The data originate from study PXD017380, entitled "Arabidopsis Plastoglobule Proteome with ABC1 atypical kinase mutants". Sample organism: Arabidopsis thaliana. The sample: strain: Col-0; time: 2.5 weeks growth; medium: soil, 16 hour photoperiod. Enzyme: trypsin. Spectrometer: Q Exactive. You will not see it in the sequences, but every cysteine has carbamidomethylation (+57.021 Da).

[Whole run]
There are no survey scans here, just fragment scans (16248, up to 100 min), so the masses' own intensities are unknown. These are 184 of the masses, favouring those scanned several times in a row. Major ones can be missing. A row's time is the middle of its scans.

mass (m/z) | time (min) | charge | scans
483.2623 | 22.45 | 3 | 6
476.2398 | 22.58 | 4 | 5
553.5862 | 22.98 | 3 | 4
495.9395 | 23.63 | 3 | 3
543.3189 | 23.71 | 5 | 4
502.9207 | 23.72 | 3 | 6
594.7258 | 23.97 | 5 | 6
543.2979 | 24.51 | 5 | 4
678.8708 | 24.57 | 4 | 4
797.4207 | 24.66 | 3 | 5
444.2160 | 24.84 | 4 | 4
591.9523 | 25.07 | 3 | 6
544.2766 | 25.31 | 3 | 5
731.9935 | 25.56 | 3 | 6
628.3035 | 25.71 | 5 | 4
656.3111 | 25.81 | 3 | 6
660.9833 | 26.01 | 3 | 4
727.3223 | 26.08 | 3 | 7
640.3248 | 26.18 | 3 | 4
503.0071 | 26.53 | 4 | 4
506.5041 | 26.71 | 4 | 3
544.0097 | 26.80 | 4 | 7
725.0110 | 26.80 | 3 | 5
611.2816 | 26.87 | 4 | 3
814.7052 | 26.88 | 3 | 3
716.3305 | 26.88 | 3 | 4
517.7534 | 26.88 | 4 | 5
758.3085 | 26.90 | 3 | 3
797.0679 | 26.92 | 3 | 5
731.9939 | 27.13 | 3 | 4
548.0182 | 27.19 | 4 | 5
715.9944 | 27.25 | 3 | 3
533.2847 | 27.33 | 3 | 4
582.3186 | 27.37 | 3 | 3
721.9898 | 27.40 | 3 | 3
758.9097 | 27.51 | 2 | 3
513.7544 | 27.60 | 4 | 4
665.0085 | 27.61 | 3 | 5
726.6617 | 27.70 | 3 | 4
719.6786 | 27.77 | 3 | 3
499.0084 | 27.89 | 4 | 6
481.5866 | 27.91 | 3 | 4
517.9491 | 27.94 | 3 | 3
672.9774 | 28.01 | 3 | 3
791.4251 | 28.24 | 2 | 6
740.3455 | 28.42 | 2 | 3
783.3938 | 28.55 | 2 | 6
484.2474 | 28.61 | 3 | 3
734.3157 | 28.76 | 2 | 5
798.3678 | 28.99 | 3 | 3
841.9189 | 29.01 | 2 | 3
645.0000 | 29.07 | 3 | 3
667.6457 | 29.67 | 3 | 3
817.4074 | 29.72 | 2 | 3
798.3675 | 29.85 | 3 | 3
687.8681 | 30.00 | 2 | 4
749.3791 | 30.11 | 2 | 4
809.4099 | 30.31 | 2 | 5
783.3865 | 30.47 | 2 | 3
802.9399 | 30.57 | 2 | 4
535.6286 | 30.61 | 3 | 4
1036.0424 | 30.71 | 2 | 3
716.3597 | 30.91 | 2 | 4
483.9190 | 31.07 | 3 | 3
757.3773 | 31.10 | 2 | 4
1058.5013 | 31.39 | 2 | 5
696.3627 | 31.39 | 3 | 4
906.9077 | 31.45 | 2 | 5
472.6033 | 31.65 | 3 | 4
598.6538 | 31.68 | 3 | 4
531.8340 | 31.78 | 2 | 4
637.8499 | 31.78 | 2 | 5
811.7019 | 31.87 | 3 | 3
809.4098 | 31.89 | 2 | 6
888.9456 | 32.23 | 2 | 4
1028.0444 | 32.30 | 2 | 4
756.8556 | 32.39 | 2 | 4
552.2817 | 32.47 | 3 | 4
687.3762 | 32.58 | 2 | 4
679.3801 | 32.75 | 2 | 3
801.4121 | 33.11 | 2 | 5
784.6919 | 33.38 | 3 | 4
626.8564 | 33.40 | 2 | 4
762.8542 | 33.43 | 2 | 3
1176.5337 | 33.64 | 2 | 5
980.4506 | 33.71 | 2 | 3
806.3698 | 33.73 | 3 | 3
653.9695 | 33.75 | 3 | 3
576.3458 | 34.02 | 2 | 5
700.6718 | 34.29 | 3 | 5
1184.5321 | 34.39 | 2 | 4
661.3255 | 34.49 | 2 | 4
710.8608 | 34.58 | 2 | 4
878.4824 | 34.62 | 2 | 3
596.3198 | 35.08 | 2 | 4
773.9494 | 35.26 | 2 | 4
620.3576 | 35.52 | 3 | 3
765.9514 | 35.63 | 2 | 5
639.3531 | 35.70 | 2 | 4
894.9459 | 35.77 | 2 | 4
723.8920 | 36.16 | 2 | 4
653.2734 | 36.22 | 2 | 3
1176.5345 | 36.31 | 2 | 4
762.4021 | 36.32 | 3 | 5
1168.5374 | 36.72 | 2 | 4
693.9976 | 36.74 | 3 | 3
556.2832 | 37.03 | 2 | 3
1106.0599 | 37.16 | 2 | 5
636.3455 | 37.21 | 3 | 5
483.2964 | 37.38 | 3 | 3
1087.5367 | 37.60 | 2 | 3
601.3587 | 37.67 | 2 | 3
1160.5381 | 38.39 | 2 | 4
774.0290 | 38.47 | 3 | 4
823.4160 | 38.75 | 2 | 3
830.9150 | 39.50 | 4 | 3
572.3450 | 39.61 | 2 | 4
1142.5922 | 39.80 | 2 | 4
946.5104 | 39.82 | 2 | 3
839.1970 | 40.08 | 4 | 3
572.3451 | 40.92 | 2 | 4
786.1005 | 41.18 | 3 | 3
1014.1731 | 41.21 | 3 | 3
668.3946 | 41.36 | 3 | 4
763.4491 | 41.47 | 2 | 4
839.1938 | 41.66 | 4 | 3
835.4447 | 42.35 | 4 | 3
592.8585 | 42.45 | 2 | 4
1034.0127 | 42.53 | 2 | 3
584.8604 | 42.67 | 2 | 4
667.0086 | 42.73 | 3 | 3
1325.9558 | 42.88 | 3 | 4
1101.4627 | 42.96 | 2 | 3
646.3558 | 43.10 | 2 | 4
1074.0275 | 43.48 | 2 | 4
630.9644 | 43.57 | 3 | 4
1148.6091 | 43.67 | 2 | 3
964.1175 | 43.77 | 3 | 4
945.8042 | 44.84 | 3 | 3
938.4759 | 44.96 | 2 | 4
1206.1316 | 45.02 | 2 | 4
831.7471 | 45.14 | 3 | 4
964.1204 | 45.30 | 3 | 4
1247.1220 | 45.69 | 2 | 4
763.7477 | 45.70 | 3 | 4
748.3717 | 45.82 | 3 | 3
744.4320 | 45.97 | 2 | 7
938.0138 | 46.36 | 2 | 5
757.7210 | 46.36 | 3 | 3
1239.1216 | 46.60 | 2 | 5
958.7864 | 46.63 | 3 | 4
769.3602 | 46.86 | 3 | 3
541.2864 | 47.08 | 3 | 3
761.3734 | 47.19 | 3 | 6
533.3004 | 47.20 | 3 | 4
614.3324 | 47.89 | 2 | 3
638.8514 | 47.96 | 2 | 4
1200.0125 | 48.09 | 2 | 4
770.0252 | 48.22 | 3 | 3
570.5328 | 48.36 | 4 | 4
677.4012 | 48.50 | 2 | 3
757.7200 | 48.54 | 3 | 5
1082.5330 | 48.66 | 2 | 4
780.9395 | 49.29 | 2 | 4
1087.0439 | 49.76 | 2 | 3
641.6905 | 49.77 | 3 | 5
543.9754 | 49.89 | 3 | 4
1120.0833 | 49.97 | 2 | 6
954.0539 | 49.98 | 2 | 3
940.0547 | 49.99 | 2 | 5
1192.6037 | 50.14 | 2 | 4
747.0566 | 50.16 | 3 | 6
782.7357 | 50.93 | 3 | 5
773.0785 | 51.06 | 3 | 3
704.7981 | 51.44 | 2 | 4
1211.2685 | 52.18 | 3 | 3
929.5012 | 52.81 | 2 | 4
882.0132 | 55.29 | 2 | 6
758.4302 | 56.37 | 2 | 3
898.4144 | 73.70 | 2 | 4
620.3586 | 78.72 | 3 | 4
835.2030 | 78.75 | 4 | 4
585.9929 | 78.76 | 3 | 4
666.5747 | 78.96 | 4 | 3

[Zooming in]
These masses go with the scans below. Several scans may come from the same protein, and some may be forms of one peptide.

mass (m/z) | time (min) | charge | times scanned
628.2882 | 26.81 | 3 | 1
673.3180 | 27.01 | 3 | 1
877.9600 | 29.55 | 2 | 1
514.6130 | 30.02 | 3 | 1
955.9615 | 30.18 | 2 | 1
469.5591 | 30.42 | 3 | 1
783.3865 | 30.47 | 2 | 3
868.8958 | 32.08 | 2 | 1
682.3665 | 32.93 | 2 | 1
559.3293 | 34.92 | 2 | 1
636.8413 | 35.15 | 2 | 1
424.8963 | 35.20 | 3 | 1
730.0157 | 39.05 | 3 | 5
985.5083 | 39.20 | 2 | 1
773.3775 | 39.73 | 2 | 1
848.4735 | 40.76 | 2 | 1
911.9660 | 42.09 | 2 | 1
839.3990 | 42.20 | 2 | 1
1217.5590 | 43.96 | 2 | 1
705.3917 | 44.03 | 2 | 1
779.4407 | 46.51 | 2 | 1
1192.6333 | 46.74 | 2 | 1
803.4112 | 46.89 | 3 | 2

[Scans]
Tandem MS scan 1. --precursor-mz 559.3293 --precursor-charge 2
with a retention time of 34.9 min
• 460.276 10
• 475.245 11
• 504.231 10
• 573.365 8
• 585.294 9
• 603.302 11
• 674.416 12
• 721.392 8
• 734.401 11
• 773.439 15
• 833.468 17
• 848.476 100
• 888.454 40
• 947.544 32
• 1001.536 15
Peak annotations:
y4	460.276
y5	573.365
y6	674.416
y8	848.476
y9	947.544
Best hit: GLVSSTLDVVK (0.99)

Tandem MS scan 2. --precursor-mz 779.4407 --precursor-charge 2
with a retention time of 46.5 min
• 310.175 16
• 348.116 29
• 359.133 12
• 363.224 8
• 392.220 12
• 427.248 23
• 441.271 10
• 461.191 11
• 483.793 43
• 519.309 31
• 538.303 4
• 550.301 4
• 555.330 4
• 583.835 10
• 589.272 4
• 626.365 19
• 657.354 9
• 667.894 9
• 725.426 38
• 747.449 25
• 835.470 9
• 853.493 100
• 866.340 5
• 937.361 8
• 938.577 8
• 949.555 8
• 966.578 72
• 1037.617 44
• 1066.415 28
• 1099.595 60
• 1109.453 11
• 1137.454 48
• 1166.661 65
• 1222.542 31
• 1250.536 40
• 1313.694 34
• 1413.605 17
Peak annotations:
y3	392.220
b6	555.330
b7	626.365
b8	725.426
b8²⁺	363.224
b9	853.493
b9²⁺	427.248
b10	966.578
b10²⁺	483.793
b11	1037.617
b11²⁺	519.309
b12	1166.661
b12²⁺	583.835
b13	1313.694
b13²⁺	657.354
y10-H2O	1099.595
b6-NH3	538.303
b9-H2O	835.470
b10-NH3	949.555
a10	938.577
Best hit: KGAALNAVQIAEM(ox)LL (0.99)

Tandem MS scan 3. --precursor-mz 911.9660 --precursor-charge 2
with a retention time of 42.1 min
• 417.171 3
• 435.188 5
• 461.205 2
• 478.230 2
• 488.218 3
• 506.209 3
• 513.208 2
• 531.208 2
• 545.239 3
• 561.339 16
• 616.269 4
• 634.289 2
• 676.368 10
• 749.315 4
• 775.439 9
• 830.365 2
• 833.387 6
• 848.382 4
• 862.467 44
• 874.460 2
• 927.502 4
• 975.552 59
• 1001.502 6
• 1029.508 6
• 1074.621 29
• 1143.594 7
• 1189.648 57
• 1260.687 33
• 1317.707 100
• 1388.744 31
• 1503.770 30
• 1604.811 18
Peak annotations:
y5	561.339
y6	676.368
y7	775.439
y8	862.467
y9	975.552
y10	1074.621
y11	1189.648
y12	1260.687
y13	1317.707
y14	1388.744
y15	1503.770
y16	1604.811
b4	435.188
b7	634.289
b8	749.315
b9	848.382
b5-H2O	488.218
b6-H2O	545.239
b7-H2O	616.269
b9-H2O	830.365
Best hit: AFTDAGADVLSVDSLVSR (0.99)

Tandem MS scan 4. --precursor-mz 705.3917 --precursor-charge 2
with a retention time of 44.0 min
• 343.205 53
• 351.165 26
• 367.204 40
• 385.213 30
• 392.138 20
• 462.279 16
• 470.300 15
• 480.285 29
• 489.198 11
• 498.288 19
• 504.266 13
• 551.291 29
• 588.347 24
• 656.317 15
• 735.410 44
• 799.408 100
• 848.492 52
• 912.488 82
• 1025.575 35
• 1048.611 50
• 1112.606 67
Peak annotations:
y3	351.165
y5	551.291
y7	799.408
y8	912.488
y9	1025.575
y10	1112.606
b4	385.213
b5	498.288
y7-CH4SO	735.410
y8-CH4SO	848.492
y10-CH4SO	1048.611
b4-H2O	367.204
b5-H2O	480.285
a5	470.300
Best hit: PSLSLLFTSLM(ox)GK (0.99)

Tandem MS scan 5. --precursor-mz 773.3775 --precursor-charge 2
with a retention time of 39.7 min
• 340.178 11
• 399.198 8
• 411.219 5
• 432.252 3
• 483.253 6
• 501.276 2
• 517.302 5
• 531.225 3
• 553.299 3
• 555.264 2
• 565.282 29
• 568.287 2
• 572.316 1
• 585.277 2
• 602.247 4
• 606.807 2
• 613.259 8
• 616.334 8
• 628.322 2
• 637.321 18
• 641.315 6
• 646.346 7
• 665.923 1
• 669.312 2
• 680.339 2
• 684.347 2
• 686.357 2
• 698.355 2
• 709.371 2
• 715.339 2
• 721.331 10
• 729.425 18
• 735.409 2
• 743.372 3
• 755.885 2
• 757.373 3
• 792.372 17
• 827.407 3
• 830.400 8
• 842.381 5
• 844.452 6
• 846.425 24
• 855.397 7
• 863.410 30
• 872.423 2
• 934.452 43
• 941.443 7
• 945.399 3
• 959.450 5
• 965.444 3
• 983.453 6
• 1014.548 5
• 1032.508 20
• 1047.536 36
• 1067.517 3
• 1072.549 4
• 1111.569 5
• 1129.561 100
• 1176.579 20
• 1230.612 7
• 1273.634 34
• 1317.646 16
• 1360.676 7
Peak annotations:
y4	517.302
y5	646.346
y7	846.425
y8	1032.508
y9	1129.561
y9²⁺	565.282
y10	1230.612
y11	1317.646
y6-H2O	757.373
y10-H2O²⁺	606.807
Best hit: DLSTPWAEEIEQK (0.99)

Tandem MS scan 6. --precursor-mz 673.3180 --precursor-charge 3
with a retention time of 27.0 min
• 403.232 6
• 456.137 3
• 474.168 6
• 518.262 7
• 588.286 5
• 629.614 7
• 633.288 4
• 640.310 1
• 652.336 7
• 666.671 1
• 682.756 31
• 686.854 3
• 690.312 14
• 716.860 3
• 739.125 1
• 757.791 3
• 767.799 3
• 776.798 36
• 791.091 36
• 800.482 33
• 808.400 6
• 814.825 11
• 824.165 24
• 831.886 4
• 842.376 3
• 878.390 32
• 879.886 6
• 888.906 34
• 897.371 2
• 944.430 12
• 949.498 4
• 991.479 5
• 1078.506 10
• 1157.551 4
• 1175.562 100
Peak annotations:
y3	403.232
y4	518.262
y5	633.288
y6	690.312
y8	878.390
y9	991.479
y10	1078.506
y11	1175.562
y11²⁺	588.286
y12²⁺	652.336
y13²⁺	716.860
y15²⁺	831.886
y16²⁺	888.906
y11-H2O	1157.551
y16-H2O²⁺	879.886
y17-NH3²⁺	944.430
Best hit: LQNDDEKPSISTGDDIDR (0.99)

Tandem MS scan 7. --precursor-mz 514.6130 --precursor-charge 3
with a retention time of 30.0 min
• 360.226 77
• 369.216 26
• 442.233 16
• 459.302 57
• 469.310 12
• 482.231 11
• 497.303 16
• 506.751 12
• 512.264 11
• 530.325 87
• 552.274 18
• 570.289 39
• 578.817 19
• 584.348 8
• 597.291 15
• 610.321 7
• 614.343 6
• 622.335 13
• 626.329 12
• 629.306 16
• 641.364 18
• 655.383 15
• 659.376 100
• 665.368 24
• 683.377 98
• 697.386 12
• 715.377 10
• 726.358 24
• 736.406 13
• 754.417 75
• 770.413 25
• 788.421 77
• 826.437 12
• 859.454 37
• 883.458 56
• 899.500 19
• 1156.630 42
Peak annotations:
y4	360.226
y7	659.376
y8	788.421
y9	859.454
y12	1156.630
y12²⁺	578.817
b6	570.289
b7	683.377
b8	754.417
b9	883.458
b9²⁺	442.233
b10²⁺	506.751
y7-H2O	641.364
y8-H2O	770.413
b6-H2O	552.274
b7-H2O	665.368
b8-H2O	736.406
a7	655.383
int(PSLA)	369.216
Best hit: ADAKPSLAEEAVAAAK (0.90)

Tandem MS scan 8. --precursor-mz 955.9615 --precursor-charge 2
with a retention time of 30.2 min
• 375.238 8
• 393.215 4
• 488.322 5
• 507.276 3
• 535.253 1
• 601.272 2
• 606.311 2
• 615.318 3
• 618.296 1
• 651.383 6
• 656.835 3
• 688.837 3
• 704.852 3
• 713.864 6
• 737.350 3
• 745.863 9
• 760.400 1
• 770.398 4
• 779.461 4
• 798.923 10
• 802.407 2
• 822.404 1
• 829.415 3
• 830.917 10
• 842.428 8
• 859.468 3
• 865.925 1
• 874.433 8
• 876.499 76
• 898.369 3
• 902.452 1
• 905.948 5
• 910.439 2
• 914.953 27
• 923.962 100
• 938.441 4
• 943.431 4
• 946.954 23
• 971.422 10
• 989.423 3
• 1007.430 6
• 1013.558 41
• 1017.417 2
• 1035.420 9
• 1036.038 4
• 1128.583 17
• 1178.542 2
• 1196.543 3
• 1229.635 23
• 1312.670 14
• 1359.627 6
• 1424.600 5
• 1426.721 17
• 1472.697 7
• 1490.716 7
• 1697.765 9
Peak annotations:
y3	375.238
y4	488.322
y5	651.383
y7	876.499
y8	1013.558
y8²⁺	507.276
y9	1128.583
y10	1229.635
y10²⁺	615.318
y11²⁺	688.837
y12	1490.716
y12²⁺	745.863
y13²⁺	802.407
y14²⁺	830.917
y15²⁺	874.433
b5	535.253
b8	898.369
b9	1035.420
y7-NH3	859.468
y10-H2O²⁺	606.311
y11-CH4SO	1312.670
y11-NH3	1359.627
y11-CH4SO²⁺	656.835
y12-CH4SO	1426.721
y12-H2O	1472.697
y12-CH4SO²⁺	713.864
y12-NH3²⁺	737.350
y14-NH3²⁺	822.404
y15-CH4SO²⁺	842.428
y15-NH3²⁺	865.925
b6-CH4SO	618.296
b9-CH4SO	971.422
b9-H2O	1017.417
b11-CH4SO	1196.543
a9	1007.430
precursor-CH4SO²⁺	923.962
precursor-H2O²⁺	946.954
Best hit: YSGLNM(ox)TDHPQYITVR (0.99)

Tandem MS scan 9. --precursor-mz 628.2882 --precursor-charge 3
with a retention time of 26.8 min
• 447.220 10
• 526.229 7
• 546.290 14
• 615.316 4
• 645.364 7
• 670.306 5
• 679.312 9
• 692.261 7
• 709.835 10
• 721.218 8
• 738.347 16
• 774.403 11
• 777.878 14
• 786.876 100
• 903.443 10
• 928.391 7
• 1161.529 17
Peak annotations:
y4	447.220
y5	546.290
y6	645.364
y7	774.403
y8	903.443
y10	1161.529
y12²⁺	709.835
y13²⁺	738.347
y14²⁺	786.876
int(PGKEEE)	670.306
Best hit: YM(ox)PGKEEEEEVVNGEK (0.99)

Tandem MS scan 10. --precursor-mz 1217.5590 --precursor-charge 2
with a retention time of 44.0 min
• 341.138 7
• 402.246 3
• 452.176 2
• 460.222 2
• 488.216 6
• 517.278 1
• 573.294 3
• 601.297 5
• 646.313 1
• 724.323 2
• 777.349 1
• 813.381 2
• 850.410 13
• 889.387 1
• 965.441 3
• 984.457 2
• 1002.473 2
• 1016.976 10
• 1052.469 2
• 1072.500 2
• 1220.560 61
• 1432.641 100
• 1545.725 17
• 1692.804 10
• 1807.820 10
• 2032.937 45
Peak annotations:
y3	402.246
y4	517.278
y5	646.313
y7	850.410
y8	965.441
y9	1052.469
y11	1220.560
y13	1432.641
y14	1545.725
y15	1692.804
y16	1807.820
y18	2032.937
y18²⁺	1016.976
b7	889.387
b8	1002.473
b8-H2O	984.457
int(PQDF)	488.216
int(PQDFL)	601.297
Best hit: SWQPQDFLPDPASDGFEDQVR (0.99)

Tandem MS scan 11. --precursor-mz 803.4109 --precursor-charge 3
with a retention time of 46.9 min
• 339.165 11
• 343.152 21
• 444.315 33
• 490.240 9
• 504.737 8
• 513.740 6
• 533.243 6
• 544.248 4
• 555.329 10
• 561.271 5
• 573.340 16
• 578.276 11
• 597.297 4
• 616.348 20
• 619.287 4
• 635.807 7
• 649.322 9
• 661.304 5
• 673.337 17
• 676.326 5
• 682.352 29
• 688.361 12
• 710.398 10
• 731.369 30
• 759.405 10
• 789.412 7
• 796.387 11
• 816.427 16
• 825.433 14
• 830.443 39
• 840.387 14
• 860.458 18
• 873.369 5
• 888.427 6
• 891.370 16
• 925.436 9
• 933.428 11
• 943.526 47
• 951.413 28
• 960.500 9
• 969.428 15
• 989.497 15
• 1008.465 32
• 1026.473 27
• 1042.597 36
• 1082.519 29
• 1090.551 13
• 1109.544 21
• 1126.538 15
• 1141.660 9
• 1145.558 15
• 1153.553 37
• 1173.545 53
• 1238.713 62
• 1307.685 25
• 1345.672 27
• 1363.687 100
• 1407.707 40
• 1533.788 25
Peak annotations:
y5	573.340
y6	688.361
y7	759.405
y8	860.458
y10	1126.538
y13	1407.707
y15²⁺	789.412
b4	490.240
b5	561.271
b9	888.427
y5-H2O	555.329
y16-NH3²⁺	816.427
y21-NH3²⁺	1082.519
b5-NH3	544.248
Best hit: NIDFAQAAGLPLAIETADEGLVR and an aluminium ion in place of three protons (+23.958 Da), position not fixed by the fragments (0.40)

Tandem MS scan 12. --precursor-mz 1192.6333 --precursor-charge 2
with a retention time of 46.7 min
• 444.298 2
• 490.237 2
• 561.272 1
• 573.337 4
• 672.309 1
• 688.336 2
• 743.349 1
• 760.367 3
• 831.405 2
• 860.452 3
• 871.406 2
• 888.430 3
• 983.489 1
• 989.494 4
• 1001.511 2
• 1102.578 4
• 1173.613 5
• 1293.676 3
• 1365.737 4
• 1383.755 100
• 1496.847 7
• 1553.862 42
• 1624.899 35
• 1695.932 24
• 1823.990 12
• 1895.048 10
Peak annotations:
y4	444.298
y5	573.337
y8	860.452
y9	989.494
y10	1102.578
y11	1173.613
y13	1383.755
y14	1496.847
y15	1553.862
y16	1624.899
y17	1695.932
y18	1823.990
y19	1895.048
b4	490.237
b5	561.272
b7	760.367
b8	831.405
b9	888.430
b10	1001.511
y13-H2O	1365.737
b6-NH3	672.309
b7-NH3	743.349
b9-NH3	871.406
b10-H2O	983.489
Best hit: NIDFAQAAGLPLAIETADEGLVR (0.99)

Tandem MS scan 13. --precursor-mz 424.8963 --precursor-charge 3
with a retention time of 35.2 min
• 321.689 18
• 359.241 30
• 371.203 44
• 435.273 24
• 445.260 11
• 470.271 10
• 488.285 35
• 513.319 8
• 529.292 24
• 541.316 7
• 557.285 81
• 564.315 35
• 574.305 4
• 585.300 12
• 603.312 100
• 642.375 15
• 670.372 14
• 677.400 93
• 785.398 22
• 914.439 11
Peak annotations:
y3	359.241
y4	488.285
y5	603.312
b3	371.203
b4	557.285
b5	670.372
b6	785.398
b7	914.439
y4-H2O	470.271
y5-H2O	585.300
a4	529.292
a5	642.375
Best hit: VRDWIDEIAR (0.99)

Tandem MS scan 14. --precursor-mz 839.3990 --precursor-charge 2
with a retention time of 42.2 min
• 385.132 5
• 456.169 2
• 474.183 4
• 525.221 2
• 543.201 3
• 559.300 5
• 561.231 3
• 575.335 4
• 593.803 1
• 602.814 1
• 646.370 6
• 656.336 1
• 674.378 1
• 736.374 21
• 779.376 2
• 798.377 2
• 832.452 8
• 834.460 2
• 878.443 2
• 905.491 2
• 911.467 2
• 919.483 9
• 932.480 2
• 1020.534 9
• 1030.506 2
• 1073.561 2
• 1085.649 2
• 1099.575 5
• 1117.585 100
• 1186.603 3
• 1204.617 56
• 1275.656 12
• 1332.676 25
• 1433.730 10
Peak annotations:
y4	575.335
y5	646.370
y6	832.452
y7	919.483
y8	1020.534
y9	1117.585
y9²⁺	559.300
y10	1204.617
y10²⁺	602.814
y11	1275.656
y12	1332.676
y13	1433.730
b5	474.183
y9-H2O	1099.575
y10-H2O	1186.603
y10-H2O²⁺	593.803
Best hit: DETGASPTSWAIWTR (0.99)

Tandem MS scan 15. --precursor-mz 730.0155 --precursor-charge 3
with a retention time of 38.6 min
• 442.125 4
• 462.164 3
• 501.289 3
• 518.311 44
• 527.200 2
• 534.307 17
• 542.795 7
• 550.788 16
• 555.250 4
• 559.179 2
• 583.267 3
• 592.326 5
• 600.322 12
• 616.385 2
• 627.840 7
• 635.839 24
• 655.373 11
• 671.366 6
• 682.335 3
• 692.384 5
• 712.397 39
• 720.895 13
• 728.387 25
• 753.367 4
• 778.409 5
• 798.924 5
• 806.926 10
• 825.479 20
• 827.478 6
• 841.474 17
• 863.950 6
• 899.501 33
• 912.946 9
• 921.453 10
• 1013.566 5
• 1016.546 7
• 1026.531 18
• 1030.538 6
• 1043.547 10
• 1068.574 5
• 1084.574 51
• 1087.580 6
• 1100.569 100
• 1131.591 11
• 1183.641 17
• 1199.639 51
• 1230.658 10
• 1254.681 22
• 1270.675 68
Peak annotations:
y10	1043.547
y11	1100.569
y11²⁺	550.788
y12	1199.639
y12²⁺	600.322
Best hit: DEREAMEAGVGNIAIDGSEPK (0.60)

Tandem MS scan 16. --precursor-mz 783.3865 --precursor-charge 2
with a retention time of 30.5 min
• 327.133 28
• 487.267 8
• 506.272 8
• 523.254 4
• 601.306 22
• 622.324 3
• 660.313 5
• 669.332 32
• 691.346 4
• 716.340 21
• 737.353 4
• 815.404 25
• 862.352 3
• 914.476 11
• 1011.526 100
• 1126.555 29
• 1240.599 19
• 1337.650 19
Peak annotations:
y4	487.267
y5	601.306
y6	716.340
y7	815.404
y8	914.476
y9	1011.526
y9²⁺	506.272
y10	1126.555
y11	1240.599
y12	1337.650
y12²⁺	669.332
int(PND)	327.133
int(PNDPV)	523.254
int(PNDPVV)	622.324
Best hit: DIPNDPVVDNPNTR (0.99)

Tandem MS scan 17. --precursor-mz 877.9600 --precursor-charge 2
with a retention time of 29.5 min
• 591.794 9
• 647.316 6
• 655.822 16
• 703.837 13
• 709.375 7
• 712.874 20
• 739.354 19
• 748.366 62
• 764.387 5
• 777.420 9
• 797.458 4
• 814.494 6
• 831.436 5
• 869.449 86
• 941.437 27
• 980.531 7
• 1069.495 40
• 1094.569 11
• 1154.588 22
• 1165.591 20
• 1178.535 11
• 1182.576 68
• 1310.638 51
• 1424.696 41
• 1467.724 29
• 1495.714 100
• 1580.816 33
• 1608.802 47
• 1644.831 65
Peak annotations:
y13²⁺	777.420
b8	941.437
b9	1069.495
b10	1182.576
b10²⁺	591.794
b11	1310.638
b11²⁺	655.822
b12	1424.696
b13	1495.714
b13²⁺	748.366
b14	1608.802
y7-NH3	797.458
b11-NH3²⁺	647.316
b12-H2O²⁺	703.837
b13-H2O²⁺	739.354
a10	1154.588
a13	1467.724
a14	1580.816
precursor-NH3²⁺	869.449
Best hit: NSEPIREDQIQNAIK (0.98)

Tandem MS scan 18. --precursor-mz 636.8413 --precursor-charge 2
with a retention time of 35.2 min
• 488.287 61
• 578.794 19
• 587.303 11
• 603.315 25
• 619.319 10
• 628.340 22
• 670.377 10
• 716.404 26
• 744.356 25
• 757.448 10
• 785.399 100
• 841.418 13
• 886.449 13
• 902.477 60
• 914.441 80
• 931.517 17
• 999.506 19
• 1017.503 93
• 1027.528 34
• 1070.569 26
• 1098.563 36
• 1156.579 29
Same neutral mass as scan 13, in a different charge state and at about the same time. The peaks in common include that scan's b5, b6, b7, y4 and y5.
Peak annotations:
y4	488.287
y5	603.315
y6	716.404
y7	902.477
y8	1017.503
y9²⁺	587.303
b5	670.377
b6	785.399
b7	914.441
b8	1027.528
b9	1098.563
y8-H2O	999.506
y9-NH3	1156.579
y9-NH3²⁺	578.794
a7	886.449
a9	1070.569
precursor-NH3²⁺	628.340
Best hit: VRDWIDEIAR (0.99)

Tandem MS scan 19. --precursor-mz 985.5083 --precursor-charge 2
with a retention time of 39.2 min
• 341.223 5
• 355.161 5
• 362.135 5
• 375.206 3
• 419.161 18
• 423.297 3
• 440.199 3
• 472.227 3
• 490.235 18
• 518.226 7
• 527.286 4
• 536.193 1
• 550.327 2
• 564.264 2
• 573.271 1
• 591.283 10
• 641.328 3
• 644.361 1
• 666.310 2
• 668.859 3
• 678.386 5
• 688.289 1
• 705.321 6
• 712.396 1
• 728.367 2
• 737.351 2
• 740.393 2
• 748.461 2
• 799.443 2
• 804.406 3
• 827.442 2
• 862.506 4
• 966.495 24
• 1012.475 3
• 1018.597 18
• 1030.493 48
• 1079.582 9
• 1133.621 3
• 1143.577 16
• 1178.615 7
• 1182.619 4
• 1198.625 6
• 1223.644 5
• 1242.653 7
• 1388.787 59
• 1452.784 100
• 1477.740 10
Peak annotations:
y5	591.283
y6	705.321
y7	804.406
y9	1030.493
y10	1143.577
y11	1242.653
y13	1452.784
b3	362.135
b4	419.161
b5	518.226
b7	728.367
b8	827.442
y5-CH4SO	527.286
y5-H2O	573.271
y6-CH4SO	641.328
y6-NH3	688.289
y7-CH4SO	740.393
y9-CH4SO	966.495
y9-H2O	1012.475
y10-CH4SO	1079.582
y13-CH4SO	1388.787
b4-CH4SO	355.161
a5	490.235
a8	799.443
int(PLVI)	423.297
int(PEVNPE)	666.310
Best hit: M(ox)VDGVPLVIPEVNPEAM(ox)K (0.99)

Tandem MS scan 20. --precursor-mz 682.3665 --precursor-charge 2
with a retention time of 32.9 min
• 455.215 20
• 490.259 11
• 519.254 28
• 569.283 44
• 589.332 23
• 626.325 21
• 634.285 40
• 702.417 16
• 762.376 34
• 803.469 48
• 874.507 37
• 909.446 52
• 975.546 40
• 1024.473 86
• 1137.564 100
Peak annotations:
y5	519.254
y6	634.285
y7	762.376
y8	909.446
y9	1024.473
y10	1137.564
y10²⁺	569.283
Best hit: ILLDFKDTAGDR (0.99)

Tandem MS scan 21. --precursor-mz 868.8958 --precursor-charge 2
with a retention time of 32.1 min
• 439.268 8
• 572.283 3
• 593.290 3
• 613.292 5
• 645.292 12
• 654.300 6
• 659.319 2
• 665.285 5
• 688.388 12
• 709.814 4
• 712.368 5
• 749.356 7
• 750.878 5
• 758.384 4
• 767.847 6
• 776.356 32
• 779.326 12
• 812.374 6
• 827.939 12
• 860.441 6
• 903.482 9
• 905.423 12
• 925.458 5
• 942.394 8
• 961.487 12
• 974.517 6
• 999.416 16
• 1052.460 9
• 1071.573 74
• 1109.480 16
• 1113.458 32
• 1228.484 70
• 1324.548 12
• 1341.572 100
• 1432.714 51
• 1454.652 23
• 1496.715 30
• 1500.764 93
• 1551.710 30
Peak annotations:
y5	665.285
y6	779.326
y7	942.394
y8	999.416
y9	1113.458
y10	1228.484
y11	1341.572
y12	1454.652
y13	1551.710
y13²⁺	776.356
y11-NH3	1324.548
y13-NH3²⁺	767.847
Best hit: NAPILDNGYNEEEMK (0.99)

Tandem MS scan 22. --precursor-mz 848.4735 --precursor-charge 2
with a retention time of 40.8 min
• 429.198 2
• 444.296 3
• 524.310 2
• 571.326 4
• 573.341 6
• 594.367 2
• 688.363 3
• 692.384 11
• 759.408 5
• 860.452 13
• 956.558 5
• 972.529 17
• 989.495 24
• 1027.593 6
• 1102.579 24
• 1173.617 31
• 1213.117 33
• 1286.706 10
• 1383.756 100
Relative to scan 12, the neutral mass is about 688.32 Da lighter. The peaks in common include scan 12's y4, y5, y8, y9, y10, y11 and y13.
Peak annotations:
y4	444.296
y5	573.341
y6	688.363
y7	759.408
y8	860.452
y9	989.495
y10	1102.579
y11	1173.617
y12	1286.706
y13	1383.756
y13²⁺	692.384
b7	594.367
int(PLAIE)	524.310
Best hit: AAGLPLAIETADEGLVR (0.99)

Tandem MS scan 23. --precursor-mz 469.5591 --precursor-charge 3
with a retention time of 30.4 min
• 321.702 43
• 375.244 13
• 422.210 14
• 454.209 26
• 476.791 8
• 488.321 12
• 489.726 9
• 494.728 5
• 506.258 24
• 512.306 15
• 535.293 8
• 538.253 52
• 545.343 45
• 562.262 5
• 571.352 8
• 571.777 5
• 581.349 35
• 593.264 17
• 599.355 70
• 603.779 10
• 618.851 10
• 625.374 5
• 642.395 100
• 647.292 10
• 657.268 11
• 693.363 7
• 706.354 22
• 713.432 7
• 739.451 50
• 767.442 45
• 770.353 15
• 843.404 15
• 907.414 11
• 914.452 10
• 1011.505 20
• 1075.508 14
Peak annotations:
y5	657.268
y6	770.353
y7	907.414
y7²⁺	454.209
y8²⁺	489.726
y9	1075.508
y9²⁺	538.253
y10²⁺	603.779
y11²⁺	647.292
y6-CH4SO	706.354
y7-CH4SO²⁺	422.210
y8-CH4SO	914.452
y9-CH4SO	1011.505
y9-CH4SO²⁺	506.258
y10-CH4SO²⁺	571.777
Best hit: ISMPAHLM(ox)YDGR (0.99)

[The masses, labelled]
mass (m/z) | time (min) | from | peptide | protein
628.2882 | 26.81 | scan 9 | YM(ox)PGKEEEEEVVNGEK | BT1
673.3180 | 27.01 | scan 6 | LQNDDEKPSISTGDDIDR | RBL9
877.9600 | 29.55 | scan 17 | NSEPIREDQIQNAIK | PEX14
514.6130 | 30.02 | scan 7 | ADAKPSLAEEAVAAAK | PEX14
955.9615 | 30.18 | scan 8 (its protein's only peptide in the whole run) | YSGLNM(ox)TDHPQYITVR | HCAR (rests on one peptide)
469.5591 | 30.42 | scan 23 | ISMPAHLM(ox)YDGR | FAB2 (or a close relative)
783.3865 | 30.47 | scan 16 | DIPNDPVVDNPNTR | hypothetical protein (A0A7G2EEM9)
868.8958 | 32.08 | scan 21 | NAPILDNGYNEEEMK | aspartate-semialdehyde dehydrogenase (Q9LQU9)
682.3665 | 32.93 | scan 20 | ILLDFKDTAGDR | Phosphoenolpyruvate carboxylase family protein (F4IQ73)
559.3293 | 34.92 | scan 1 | GLVSSTLDVVK | RBL9
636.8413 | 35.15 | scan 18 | VRDWIDEIAR | hypothetical protein (A0A7G2EEM9)
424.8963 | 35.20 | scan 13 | VRDWIDEIAR | hypothetical protein (A0A7G2EEM9)
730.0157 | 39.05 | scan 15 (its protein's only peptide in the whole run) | DEREAMEAGVGNIAIDGSEPK (uncertain) | non-specific serine/threonine protein kinase (A0A5S9XIP6), if the peptide is right (rests on one peptide)
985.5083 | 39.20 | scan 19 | M(ox)VDGVPLVIPEVNPEAM(ox)K | aspartate-semialdehyde dehydrogenase (Q9LQU9)
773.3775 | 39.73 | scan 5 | DLSTPWAEEIEQK | hypothetical protein (A0A7G2EEM9)
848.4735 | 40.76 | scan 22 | AAGLPLAIETADEGLVR | AOR
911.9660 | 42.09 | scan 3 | AFTDAGADVLSVDSLVSR | Phosphoenolpyruvate carboxylase family protein (F4IQ73)
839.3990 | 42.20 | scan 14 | DETGASPTSWAIWTR | FAB2
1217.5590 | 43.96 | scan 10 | SWQPQDFLPDPASDGFEDQVR | FAB2
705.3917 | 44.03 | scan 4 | PSLSLLFTSLM(ox)GK | hypothetical protein (A0A7G2EEM9)
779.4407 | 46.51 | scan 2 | KGAALNAVQIAEM(ox)LL | aspartate-semialdehyde dehydrogenase (Q9LQU9)
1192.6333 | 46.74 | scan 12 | NIDFAQAAGLPLAIETADEGLVR | AOR
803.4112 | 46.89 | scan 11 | NIDFAQAAGLPLAIETADEGLVR with an aluminium ion in place of three protons (+23.958 Da); the site is not settled (only a guess) | AOR, if the peptide is right

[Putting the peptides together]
- Scans 1 and 6: 2 peptides of RHOMBOID-like protein 9, chloroplastic (RBL9, Q9FFX0). These scans cover residues 90-107 and 135-145 of its 434 residues.
- Scans 2, 19 and 21: 3 peptides of aspartate-semialdehyde dehydrogenase (Q9LQU9). These scans cover residues 459-476, 563-577 and 716-730 of its 730 residues.
- Scans 3 and 20: 2 peptides of Phosphoenolpyruvate carboxylase family protein (At2g43180, F4IQ73). These scans cover residues 241-258 and 461-472 of its 478 residues.
- Scans 4, 5, 13, 16 and 18: 4 peptides of hypothetical protein (AT9943_LOCUS9770, A0A7G2EEM9). These scans cover residues 215-227, 292-305, 356-365 and 407-419 of its 515 residues.
- Scans 7 and 17: 2 peptides of Peroxisomal membrane protein PEX14 (PEX14, Q9FXT6). These scans cover residues 49-63 and 200-215 of its 507 residues.
- Scans 10, 14 and 23: 3 peptides of Stearoyl-[acyl-carrier-protein] 9-desaturase 7, chloroplastic (FAB2, O22832). These scans cover residues 99-119, 161-175 and 301-312 of its 401 residues. 1 of the peptides could also come from a close relative.
- Scans 12 and 22: 2 peptides of NADPH-dependent alkenal/one oxidoreductase, chloroplastic (AOR, Q9ZUC1). These scans cover residues 199-221 of its 386 residues. Scan 11 may belong here too.